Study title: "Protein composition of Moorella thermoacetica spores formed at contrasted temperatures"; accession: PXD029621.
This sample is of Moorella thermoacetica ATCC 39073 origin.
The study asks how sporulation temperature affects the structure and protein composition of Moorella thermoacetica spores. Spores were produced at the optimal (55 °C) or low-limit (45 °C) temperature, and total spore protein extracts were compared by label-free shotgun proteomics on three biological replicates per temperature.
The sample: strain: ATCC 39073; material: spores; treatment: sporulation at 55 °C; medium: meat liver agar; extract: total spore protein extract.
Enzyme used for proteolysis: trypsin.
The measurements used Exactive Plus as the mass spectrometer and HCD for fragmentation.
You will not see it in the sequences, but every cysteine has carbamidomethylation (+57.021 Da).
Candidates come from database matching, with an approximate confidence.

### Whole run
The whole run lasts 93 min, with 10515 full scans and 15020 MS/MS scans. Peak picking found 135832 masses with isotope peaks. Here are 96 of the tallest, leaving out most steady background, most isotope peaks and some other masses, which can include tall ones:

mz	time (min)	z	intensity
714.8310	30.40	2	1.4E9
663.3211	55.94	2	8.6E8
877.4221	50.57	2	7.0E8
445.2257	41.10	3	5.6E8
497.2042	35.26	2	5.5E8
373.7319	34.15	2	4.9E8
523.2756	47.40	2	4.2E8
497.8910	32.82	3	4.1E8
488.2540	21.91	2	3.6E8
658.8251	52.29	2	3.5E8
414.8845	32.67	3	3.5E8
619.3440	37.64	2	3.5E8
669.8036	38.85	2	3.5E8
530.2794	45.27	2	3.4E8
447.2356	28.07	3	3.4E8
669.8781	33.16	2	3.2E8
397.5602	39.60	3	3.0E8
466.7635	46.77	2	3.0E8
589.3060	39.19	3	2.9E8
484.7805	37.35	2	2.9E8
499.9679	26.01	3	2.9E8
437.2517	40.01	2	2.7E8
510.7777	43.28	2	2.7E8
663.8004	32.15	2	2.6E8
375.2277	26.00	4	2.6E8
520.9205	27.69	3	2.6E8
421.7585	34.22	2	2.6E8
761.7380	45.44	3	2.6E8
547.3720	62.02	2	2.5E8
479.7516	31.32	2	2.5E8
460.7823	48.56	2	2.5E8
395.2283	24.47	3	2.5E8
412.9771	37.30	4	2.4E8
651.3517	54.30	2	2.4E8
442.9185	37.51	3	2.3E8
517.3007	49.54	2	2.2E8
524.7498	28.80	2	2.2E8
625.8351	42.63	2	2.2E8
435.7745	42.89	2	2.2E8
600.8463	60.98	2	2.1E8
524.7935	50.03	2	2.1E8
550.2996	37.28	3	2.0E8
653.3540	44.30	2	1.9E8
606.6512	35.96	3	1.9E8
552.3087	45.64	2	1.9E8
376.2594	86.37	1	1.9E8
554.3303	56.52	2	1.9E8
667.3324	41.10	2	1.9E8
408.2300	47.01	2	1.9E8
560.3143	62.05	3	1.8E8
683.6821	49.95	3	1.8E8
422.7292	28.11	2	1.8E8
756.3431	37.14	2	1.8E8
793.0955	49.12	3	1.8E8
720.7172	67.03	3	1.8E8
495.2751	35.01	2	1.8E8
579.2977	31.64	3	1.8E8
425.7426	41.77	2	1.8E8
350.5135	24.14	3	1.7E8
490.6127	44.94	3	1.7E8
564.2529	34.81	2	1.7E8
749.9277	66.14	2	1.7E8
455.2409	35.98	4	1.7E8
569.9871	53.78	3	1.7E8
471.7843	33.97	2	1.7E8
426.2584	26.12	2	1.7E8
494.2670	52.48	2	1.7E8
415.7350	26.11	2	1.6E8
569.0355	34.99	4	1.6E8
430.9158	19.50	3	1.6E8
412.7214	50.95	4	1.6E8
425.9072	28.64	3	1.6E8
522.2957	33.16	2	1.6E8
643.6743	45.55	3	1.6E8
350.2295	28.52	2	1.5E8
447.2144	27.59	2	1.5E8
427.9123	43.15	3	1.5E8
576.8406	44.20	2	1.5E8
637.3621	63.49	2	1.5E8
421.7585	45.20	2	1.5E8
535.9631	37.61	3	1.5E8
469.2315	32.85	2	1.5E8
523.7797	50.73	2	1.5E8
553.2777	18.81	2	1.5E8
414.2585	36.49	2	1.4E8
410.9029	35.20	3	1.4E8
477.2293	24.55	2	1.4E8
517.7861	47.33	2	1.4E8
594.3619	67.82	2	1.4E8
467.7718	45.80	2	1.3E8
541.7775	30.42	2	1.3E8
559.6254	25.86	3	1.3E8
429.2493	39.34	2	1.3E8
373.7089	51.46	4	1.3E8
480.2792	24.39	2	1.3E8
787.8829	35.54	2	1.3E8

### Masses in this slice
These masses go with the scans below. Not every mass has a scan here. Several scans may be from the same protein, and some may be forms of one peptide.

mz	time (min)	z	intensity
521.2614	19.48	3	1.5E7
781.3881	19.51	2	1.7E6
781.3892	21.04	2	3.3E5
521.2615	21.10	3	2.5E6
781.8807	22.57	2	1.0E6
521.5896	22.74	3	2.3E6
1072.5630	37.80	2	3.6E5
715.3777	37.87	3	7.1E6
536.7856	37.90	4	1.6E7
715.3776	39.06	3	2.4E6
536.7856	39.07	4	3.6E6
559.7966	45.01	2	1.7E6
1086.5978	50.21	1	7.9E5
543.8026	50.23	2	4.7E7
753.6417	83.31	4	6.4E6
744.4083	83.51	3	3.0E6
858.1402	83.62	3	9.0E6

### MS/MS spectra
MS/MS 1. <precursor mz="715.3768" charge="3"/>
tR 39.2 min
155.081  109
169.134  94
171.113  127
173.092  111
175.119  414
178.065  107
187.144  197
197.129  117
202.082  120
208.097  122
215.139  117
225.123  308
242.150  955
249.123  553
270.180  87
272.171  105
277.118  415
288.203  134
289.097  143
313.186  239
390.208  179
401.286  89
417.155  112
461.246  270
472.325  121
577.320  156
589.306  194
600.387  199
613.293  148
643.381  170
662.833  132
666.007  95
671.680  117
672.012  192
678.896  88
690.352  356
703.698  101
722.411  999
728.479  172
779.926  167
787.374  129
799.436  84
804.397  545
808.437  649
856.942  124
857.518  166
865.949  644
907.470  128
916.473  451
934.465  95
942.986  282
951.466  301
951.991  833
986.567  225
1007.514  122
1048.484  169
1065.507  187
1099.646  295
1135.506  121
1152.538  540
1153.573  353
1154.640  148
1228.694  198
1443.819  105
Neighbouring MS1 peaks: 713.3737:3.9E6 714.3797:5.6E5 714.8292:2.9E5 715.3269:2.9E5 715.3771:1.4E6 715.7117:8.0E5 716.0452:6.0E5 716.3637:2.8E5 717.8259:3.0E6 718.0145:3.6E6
Peptide: LQATN(deam)GDSKELEEKQALLR
Reliability: 0.99
Next best: -
Peak identities: 155.081 int AT-H2O, 173.092 int AT, 175.119 y1, 225.123 b2-NH3, 242.150 b2, 288.203 y2, 313.186 b3, 401.286 y3, 472.325 y4, 600.387 y5, 678.896 y11++, 722.411 y12++, 728.479 y6, 779.926 y13++, 799.436 y14-H2O++, 808.437 y14++, 856.942 y15-H2O++, 857.518 y7, 865.949 y15++, 907.470 y16-H2O++, 916.473 y16++, 942.986 y17-H2O++, 951.991 y17++, 986.567 y8, 1007.514 y18-NH3++, 1099.646 y9, 1228.694 y10, 1443.819 y12

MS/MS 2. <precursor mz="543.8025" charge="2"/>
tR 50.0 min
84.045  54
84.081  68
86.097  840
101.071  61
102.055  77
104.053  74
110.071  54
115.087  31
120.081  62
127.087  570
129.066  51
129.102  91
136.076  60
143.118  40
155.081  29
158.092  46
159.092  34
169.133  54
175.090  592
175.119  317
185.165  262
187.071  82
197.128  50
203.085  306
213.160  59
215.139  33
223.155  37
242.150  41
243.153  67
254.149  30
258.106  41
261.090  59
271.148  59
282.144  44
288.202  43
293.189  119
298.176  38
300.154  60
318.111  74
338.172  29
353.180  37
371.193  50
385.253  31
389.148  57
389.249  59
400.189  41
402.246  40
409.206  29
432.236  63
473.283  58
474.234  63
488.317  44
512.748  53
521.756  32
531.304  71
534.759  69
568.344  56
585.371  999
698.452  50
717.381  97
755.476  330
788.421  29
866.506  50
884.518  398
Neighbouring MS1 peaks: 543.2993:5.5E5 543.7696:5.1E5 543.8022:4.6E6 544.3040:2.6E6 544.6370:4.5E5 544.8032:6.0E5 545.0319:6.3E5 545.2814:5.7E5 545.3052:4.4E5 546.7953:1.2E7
Peptide: AMEGLPVTIR
Reliability: 0.99
Next best: -
Peak identities: 84.045 imm E-H2O, 86.097 imm L/I, 102.055 imm E, 104.053 imm M, 158.092 y1-NH3, 169.133 int PV-CO, 175.090 a2, 175.119 y1, 187.071 int EG, 197.128 int PV, 203.085 b2, 215.139 int TI, 261.090 int ME, 282.144 int EGL-H2O, 288.202 y2, 293.189 y5++, 298.176 int PVT, 300.154 int EGL, 318.111 int MEG, 389.148 b4, 389.249 y3, 488.317 y4, 568.344 y5-NH3, 585.371 y5, 698.452 y6, 755.476 y7, 866.506 y8-H2O, 884.518 y8

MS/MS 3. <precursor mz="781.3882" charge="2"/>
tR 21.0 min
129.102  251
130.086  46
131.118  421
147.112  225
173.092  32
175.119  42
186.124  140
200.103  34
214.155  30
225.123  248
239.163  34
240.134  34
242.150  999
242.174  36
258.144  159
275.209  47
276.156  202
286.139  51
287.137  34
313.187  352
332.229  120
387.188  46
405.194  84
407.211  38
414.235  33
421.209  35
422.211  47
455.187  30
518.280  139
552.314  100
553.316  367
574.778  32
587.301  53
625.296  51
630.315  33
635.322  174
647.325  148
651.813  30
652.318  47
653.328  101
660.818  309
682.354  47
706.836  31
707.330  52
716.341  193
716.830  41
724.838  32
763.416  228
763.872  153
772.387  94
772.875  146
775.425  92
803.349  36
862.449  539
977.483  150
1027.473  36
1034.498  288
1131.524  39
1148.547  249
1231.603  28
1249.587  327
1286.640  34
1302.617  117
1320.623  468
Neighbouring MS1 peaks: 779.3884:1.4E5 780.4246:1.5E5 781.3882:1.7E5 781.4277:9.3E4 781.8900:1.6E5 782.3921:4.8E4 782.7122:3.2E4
Relative to scan 1, this peptide measures about 582.35 Da lighter. The peaks in common include scan 1's b2 and b3. Moved by the same mass, divided by the ion's charge: that scan's y15++ to 574.778 (y10++ here), y16++ to 625.296 (y11++ here), y17++ to 660.818 (y12++ here).
Peptide: LQATNGDSKELEEK
Reliability: 0.99
Next best: -
Peak identities: 129.102 y1-H2O, 130.086 y1-NH3, 147.112 y1, 173.092 int AT, 200.103 int QA, 214.155 a2, 225.123 b2-NH3, 242.150 b2, 258.144 y2-H2O, 276.156 y2, 287.137 int ATN, 313.187 b3, 387.188 y3-H2O, 405.194 y3, 414.235 b4, 518.280 y4, 574.778 y10++, 625.296 y11++, 647.325 y5, 651.813 y12-H2O++, 652.318 y12-H2O++ 13C, 660.818 y12++, 716.341 y13-NH3++, 724.838 y13++, 772.387 p-H2O++, 772.875 p-NH3++, 775.425 y6, 862.449 y7, 977.483 y8, 1027.473 b10-NH3, 1034.498 y9, 1131.524 y10-NH3, 1148.547 y10, 1249.587 y11, 1286.640 b12, 1302.617 y12-H2O, 1320.623 y12

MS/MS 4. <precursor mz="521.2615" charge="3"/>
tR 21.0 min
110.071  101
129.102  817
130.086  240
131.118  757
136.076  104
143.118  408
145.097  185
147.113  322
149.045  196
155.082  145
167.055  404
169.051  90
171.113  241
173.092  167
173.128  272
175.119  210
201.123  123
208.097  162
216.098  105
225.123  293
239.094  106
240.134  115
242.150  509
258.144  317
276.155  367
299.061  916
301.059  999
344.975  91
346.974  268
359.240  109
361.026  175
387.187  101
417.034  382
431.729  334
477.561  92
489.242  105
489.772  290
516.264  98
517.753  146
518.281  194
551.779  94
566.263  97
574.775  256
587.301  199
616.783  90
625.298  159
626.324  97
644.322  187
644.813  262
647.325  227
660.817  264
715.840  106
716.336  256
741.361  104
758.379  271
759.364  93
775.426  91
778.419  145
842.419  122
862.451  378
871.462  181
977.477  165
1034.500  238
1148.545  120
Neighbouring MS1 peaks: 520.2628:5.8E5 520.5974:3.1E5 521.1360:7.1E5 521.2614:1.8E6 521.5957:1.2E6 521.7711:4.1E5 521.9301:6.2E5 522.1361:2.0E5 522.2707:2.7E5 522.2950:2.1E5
Same neutral mass as scan 3, in a different charge state and at about the same time. Recurring here: scan 3's y6, y7, y8, y9, y10, y10++, y11++ and y12++.
Peptide: LQATNGDSKELEEK
Reliability: 0.99
Next best: -
Peak identities: 129.102 y1-H2O, 130.086 y1-NH3, 147.113 y1, 225.123 b2-NH3, 242.150 b2, 258.144 y2-H2O, 276.155 y2, 387.187 y3-H2O, 431.729 y7++, 489.242 y8++, 517.753 y9++, 518.281 y4, 566.263 y10-NH3++, 574.775 y10++, 616.783 y11-NH3++, 625.298 y11++, 647.325 y5, 660.817 y12++, 715.840 y13-H2O++, 716.336 y13-NH3++, 775.426 y6, 862.451 y7, 977.477 y8, 1034.500 y9, 1148.545 y10

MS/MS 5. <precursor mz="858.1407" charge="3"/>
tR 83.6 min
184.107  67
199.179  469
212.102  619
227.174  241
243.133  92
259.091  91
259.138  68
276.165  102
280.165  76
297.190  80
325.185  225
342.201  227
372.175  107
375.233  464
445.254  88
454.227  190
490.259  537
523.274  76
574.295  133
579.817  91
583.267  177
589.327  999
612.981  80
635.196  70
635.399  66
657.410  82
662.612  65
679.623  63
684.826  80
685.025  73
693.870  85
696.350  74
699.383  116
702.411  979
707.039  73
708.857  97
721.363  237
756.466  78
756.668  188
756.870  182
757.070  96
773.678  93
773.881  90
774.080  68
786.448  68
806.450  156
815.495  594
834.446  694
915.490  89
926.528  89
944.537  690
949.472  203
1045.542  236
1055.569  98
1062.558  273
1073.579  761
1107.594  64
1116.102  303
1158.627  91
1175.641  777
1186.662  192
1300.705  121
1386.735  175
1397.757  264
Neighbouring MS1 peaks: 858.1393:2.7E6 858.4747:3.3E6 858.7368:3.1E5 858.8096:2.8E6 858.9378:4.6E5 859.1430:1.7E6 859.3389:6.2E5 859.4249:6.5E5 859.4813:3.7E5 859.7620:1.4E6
Peptide: LLDPPLHEFLPNIEELLVDVTR
Reliability: 0.99
Next best: -
Peak identities: 184.107 int PN-CO, 199.179 a2, 212.102 int PN, 227.174 b2, 243.133 int IE, 259.091 int EE, 259.138 y2-NH3, 276.165 y2, 325.185 int LPN, 342.201 b3, 372.175 int IEE, 375.233 y3, 445.254 int PPLH, 454.227 int PNIE, 490.259 y4, 574.295 int PPLHE, 583.267 int PNIEE, 589.327 y5, 693.870 b12++, 696.350 int PNIEEL, 699.383 y12++, 702.411 y6, 721.363 int PPLHEF, 786.448 b7, 815.495 y7, 915.490 b8, 926.528 y8-H2O, 944.537 y8, 1055.569 y9-H2O, 1062.558 b9, 1073.579 y9, 1107.594 y19-NH3++, 1116.102 y19++, 1175.641 b10, 1186.662 y10, 1300.705 y11, 1386.735 b12, 1397.757 y12

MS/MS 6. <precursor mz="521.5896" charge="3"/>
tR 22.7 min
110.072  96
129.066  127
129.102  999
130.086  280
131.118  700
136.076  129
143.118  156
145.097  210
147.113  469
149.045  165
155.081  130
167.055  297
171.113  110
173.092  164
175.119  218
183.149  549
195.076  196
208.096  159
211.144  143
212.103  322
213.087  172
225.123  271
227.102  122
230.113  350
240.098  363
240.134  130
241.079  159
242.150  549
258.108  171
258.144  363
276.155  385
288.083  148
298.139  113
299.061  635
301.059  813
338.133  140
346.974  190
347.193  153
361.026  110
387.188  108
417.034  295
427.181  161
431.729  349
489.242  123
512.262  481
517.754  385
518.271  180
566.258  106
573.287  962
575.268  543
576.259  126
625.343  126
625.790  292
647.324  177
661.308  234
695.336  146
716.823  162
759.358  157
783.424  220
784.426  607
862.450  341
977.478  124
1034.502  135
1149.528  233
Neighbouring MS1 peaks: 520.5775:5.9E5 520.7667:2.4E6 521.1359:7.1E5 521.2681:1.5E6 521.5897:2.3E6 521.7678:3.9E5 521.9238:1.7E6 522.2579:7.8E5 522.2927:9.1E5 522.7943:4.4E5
Against scan 4, this peptide measures about 0.98 Da heavier. Shared peaks include that scan's y2, y5, y7, y7++, y8, y8++, y9 and y9++. Shifted by that mass, divided by the ion's charge: that scan's y10 to 1149.528, y10++ to 575.268, y11++ to 625.790, y12++ to 661.308.
Peptide: LQATN(deam)GDSKELEEK
Reliability: 0.99
Next best: -
Peak identities: 129.102 y1-H2O, 130.086 y1-NH3, 147.113 y1, 225.123 b2-NH3, 242.150 b2, 258.144 y2-H2O, 276.155 y2, 288.083 int N(deam)GD, 387.188 y3-H2O, 431.729 y7++, 489.242 y8++, 517.754 y9++, 566.258 y10-H2O++, 575.268 y10++, 625.790 y11++, 647.324 y5, 661.308 y12++, 716.823 y13-NH3++, 862.450 y7, 977.478 y8, 1034.502 y9, 1149.528 y10

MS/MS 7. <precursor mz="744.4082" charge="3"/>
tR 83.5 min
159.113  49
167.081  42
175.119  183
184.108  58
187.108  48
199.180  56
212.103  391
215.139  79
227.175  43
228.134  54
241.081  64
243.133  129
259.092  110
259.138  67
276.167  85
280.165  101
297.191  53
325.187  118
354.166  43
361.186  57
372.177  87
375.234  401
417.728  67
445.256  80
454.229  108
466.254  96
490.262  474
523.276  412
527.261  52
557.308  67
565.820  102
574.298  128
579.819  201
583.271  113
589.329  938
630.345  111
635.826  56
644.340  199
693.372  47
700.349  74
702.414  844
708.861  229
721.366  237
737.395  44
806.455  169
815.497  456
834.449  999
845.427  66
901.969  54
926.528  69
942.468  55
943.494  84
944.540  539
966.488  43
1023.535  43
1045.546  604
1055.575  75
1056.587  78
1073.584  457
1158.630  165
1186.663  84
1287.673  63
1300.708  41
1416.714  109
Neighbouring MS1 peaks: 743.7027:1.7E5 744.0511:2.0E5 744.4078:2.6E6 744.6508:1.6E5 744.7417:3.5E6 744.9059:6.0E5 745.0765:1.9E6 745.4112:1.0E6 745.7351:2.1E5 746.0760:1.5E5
Relative to scan 5, this peptide measures about 341.20 Da lighter. Recurring here: that scan's y4, y5, y6, y7, y8, y9, y10 and y11. Shifted by that mass: that scan's b7 to 445.256 (b4 here), b8 to 574.298 (b5 here), b9 to 721.366 (b6 here), b10 to 834.449 (b7 here), b12 to 1045.546 (b9 here).
Peptide: PPLHEFLPNIEELLVDVTR
Reliability: 0.99
Next best: -
Peak identities: 175.119 y1, 184.108 int PN-CO, 199.180 int LL-CO, 212.103 int PN, 215.139 int IE-CO, 227.175 int LL, 228.134 int NI, 241.081 int EE-H2O, 243.133 int IE, 259.092 int EE, 259.138 y2-NH3, 276.167 y2, 325.187 int LPN, 354.166 int IEE-H2O, 361.186 b6++, 372.177 int IEE, 375.234 y3, 417.728 b7++, 445.256 b4, 454.229 int PNIE, 466.254 b8++, 490.262 y4, 523.276 b9++, 527.261 int LHEF, 574.298 b5, 579.819 b10++, 583.271 int PNIEE, 589.329 y5, 635.826 b11-NH3++, 644.340 b11++, 693.372 a6, 700.349 b12-NH3++, 702.414 y6, 708.861 b12++, 721.366 b6, 737.395 int PLHEFL, 806.455 a7, 815.497 y7, 834.449 b7, 926.528 y8-H2O, 944.540 y8, 1045.546 b9, 1055.575 y9-H2O, 1056.587 y9-H2O 13C, 1073.584 y9, 1158.630 b10, 1186.663 y10, 1287.673 b11, 1300.708 y11, 1416.714 b12

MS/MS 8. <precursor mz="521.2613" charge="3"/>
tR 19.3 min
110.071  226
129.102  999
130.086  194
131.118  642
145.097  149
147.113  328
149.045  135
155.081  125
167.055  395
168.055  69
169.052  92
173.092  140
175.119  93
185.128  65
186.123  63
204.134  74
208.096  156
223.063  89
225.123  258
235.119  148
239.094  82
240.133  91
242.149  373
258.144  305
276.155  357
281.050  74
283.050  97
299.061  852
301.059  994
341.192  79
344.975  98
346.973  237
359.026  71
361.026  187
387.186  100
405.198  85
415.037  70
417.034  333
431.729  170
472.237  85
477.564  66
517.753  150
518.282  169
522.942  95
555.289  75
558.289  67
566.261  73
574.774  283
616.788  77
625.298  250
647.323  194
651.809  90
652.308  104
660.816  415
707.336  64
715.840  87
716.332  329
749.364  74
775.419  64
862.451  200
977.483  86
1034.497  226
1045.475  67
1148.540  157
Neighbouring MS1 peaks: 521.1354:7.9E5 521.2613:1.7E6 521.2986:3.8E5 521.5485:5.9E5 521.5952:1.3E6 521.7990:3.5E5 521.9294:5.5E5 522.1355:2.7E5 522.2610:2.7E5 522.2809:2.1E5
Same neutral mass as scan 3, at another charge, but 2 min earlier. Recurring here: that scan's y6, y7, y8, y9, y10, y10++, y11++ and y12++.
Peptide: LQATNGDSKELEEK
Reliability: 0.99
Next best: -
Peak identities: 129.102 y1-H2O, 130.086 y1-NH3, 145.097 int AT-CO, 147.113 y1, 155.081 int AT-H2O, 173.092 int AT, 225.123 b2-NH3, 242.149 b2, 258.144 y2-H2O, 276.155 y2, 387.186 y3-H2O, 405.198 y3, 431.729 y7++, 517.753 y9++, 518.282 y4, 566.261 y10-NH3++, 574.774 y10++, 616.788 y11-NH3++, 625.298 y11++, 647.323 y5, 651.809 y12-H2O++, 652.308 y12-NH3++, 660.816 y12++, 715.840 y13-H2O++, 716.332 y13-NH3++, 775.419 y6, 862.451 y7, 977.483 y8, 1034.497 y9, 1148.540 y10

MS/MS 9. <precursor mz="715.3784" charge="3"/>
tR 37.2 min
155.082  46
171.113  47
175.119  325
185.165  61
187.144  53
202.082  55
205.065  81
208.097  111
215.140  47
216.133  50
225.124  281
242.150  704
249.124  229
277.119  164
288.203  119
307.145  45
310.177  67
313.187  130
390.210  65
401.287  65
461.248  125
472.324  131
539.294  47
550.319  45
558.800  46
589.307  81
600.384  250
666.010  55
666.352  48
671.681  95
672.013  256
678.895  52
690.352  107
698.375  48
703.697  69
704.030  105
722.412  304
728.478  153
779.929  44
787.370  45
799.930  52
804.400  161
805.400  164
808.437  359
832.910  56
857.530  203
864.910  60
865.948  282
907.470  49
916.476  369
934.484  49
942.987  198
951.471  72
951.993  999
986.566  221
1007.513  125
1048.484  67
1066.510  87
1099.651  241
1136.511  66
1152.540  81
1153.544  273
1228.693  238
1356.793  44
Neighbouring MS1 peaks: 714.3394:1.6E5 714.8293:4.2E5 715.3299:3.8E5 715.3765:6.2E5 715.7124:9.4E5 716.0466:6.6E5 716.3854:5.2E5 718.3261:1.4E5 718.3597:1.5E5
The same precursor as scan 1, but 2 min earlier. Shared peaks include that scan's y10, y11++, y12++, y13++, y14++, y15++, y16++ and y17++.
Peptide: LQATN(deam)GDSKELEEKQALLR
Reliability: 0.99
Next best: -
Peak identities: 175.119 y1, 216.133 int SK, 225.124 b2-NH3, 242.150 b2, 288.203 y2, 313.187 b3, 401.287 y3, 472.324 y4, 600.384 y5, 678.895 y11++, 722.412 y12++, 728.478 y6, 779.929 y13++, 799.930 y14-NH3++, 808.437 y14++, 865.948 y15++, 907.470 y16-H2O++, 916.476 y16++, 942.987 y17-H2O++, 951.993 y17++, 986.566 y8, 1007.513 y18-NH3++, 1099.651 y9, 1228.693 y10, 1356.793 y11

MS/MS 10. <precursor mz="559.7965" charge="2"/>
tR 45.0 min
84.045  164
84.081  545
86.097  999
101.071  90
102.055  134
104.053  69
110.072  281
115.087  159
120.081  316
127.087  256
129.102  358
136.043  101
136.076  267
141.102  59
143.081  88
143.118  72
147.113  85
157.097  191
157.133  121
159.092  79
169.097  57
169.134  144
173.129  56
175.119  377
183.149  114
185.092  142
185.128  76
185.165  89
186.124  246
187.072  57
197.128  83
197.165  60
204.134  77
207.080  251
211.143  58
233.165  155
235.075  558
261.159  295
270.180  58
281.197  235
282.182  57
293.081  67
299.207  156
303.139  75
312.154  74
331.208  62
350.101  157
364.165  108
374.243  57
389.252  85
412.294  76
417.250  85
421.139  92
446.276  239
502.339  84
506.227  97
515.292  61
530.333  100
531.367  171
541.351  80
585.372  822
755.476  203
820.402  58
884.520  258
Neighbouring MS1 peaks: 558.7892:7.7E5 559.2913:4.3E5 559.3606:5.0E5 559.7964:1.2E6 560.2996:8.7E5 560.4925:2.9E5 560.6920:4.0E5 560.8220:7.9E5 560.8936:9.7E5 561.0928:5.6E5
Against scan 2, this peptide measures about 31.99 Da heavier. Recurring here: that scan's y1, y3, y5, y7 and y8. Moved by the same mass: that scan's b2 to 235.075, b4 to 421.139.
Peptide: AM(diox)EGLPVTIR
Reliability: 0.85
Next best: -
Peak identities: 84.045 imm E-H2O, 86.097 imm L/I, 102.055 imm E, 104.053 imm M, 175.119 y1, 207.080 a2, 235.075 b2, 350.101 int M(diox)EG, 389.252 y3, 421.139 b4, 585.372 y5, 755.476 y7, 884.520 y8

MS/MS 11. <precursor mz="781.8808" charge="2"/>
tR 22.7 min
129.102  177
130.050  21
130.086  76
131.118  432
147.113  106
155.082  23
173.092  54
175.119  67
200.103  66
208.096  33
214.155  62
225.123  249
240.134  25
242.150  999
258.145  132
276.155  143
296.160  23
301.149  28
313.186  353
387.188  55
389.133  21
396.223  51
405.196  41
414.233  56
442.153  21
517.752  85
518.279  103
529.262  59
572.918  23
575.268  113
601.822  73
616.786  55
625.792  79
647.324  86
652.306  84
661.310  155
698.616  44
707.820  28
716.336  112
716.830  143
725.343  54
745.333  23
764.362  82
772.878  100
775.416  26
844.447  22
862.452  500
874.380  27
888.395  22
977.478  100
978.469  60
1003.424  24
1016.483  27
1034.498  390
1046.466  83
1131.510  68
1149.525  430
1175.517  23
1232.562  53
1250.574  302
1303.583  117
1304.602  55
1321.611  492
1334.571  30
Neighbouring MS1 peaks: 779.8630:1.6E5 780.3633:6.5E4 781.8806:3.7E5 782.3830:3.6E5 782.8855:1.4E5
Same neutral mass as scan 6, in a different charge state and at about the same time. The peaks in common include scan 6's y7, y8, y9, y9++, y10, y10++, y11++ and y12++.
Peptide: LQATN(deam)GDSKELEEK
Reliability: 0.99
Next best: -
Peak identities: 129.102 y1-H2O, 130.086 y1-NH3, 147.113 y1, 155.082 int AT-H2O, 173.092 int AT, 200.103 int QA, 214.155 a2, 225.123 b2-NH3, 242.150 b2, 258.145 y2-H2O, 276.155 y2, 296.160 b3-NH3, 301.149 int QAT, 313.186 b3, 387.188 y3-H2O, 389.133 int TN(deam)GD, 396.223 b4-H2O, 405.196 y3, 414.233 b4, 517.752 y9++, 518.279 y4, 529.262 b5, 575.268 y10++, 616.786 y11-H2O++, 625.792 y11++, 647.324 y5, 652.306 y12-H2O++, 661.310 y12++, 716.336 y13-H2O++, 716.830 y13-NH3++, 725.343 y13++, 772.878 p-H2O++, 775.416 y6, 844.447 y7-H2O, 862.452 y7, 977.478 y8, 1016.483 y9-H2O, 1034.498 y9, 1131.510 y10-H2O, 1149.525 y10, 1232.562 y11-H2O, 1250.574 y11, 1321.611 y12

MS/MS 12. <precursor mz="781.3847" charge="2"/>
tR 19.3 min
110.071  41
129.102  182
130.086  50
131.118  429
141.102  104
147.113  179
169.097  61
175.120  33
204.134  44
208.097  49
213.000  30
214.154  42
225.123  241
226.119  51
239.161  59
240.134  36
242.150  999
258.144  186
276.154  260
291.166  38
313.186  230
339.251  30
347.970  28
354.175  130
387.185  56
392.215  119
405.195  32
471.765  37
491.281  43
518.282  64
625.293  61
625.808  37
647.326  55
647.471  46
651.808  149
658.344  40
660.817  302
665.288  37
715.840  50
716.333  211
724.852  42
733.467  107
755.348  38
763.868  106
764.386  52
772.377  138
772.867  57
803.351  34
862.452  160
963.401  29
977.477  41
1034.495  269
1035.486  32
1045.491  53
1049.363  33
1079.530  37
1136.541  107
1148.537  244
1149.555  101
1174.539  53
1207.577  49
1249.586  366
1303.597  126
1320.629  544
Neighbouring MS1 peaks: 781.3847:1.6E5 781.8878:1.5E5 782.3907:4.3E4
The same precursor as scan 3, but 2 min earlier. Recurring here: that scan's y8, y9, y10, y11, y11++, y12, y12++ and y13++.
Peptide: LQATNGDSKELEEK
Reliability: 0.90
Next best: -
Peak identities: 129.102 y1-H2O, 130.086 y1-NH3, 147.113 y1, 214.154 a2, 225.123 b2-NH3, 242.150 b2, 258.144 y2-H2O, 276.154 y2, 313.186 b3, 387.185 y3-H2O, 405.195 y3, 518.282 y4, 625.293 y11++, 647.326 y5, 651.808 y12-H2O++, 660.817 y12++, 715.840 y13-H2O++, 716.333 y13-NH3++, 724.852 y13++, 772.377 p-H2O++, 772.867 p-NH3++, 862.452 y7, 977.477 y8, 1034.495 y9, 1148.537 y10, 1249.586 y11, 1303.597 y12-NH3, 1320.629 y12

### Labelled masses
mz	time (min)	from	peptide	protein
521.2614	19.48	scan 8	LQATNGDSKELEEK	Pyruvate, phosphate dikinase (Q2RKV2)
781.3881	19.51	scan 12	LQATNGDSKELEEK	Pyruvate, phosphate dikinase (Q2RKV2)
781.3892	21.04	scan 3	LQATNGDSKELEEK	Pyruvate, phosphate dikinase (Q2RKV2)
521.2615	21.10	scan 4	LQATNGDSKELEEK	Pyruvate, phosphate dikinase (Q2RKV2)
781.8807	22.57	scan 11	LQATN(deam)GDSKELEEK	Pyruvate, phosphate dikinase (Q2RKV2)
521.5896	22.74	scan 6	LQATN(deam)GDSKELEEK	Pyruvate, phosphate dikinase (Q2RKV2)
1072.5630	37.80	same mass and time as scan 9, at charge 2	LQATN(deam)GDSKELEEKQALLR	Pyruvate, phosphate dikinase (Q2RKV2)
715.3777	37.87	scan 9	LQATN(deam)GDSKELEEKQALLR	Pyruvate, phosphate dikinase (Q2RKV2)
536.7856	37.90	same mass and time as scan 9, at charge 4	LQATN(deam)GDSKELEEKQALLR	Pyruvate, phosphate dikinase (Q2RKV2)
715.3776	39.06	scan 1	LQATN(deam)GDSKELEEKQALLR	Pyruvate, phosphate dikinase (Q2RKV2)
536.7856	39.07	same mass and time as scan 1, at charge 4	LQATN(deam)GDSKELEEKQALLR	Pyruvate, phosphate dikinase (Q2RKV2)
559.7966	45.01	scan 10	AM(diox)EGLPVTIR	Pyruvate, phosphate dikinase (Q2RKV2)
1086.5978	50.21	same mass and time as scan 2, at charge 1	AMEGLPVTIR	Pyruvate, phosphate dikinase (Q2RKV2)
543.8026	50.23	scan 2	AMEGLPVTIR	Pyruvate, phosphate dikinase (Q2RKV2)
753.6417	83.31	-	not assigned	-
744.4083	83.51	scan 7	PPLHEFLPNIEELLVDVTR	Pyruvate, phosphate dikinase (Q2RKV2)
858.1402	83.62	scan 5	LLDPPLHEFLPNIEELLVDVTR	Pyruvate, phosphate dikinase (Q2RKV2)

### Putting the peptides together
- Scans 1, 2, 3, 4, 5, 6, 7, 8, 9, 10, 11 and 12: 5 peptides of Pyruvate, phosphate dikinase (Moth_0607, Q2RKV2). These scans cover residues 607-657 of its 884 residues.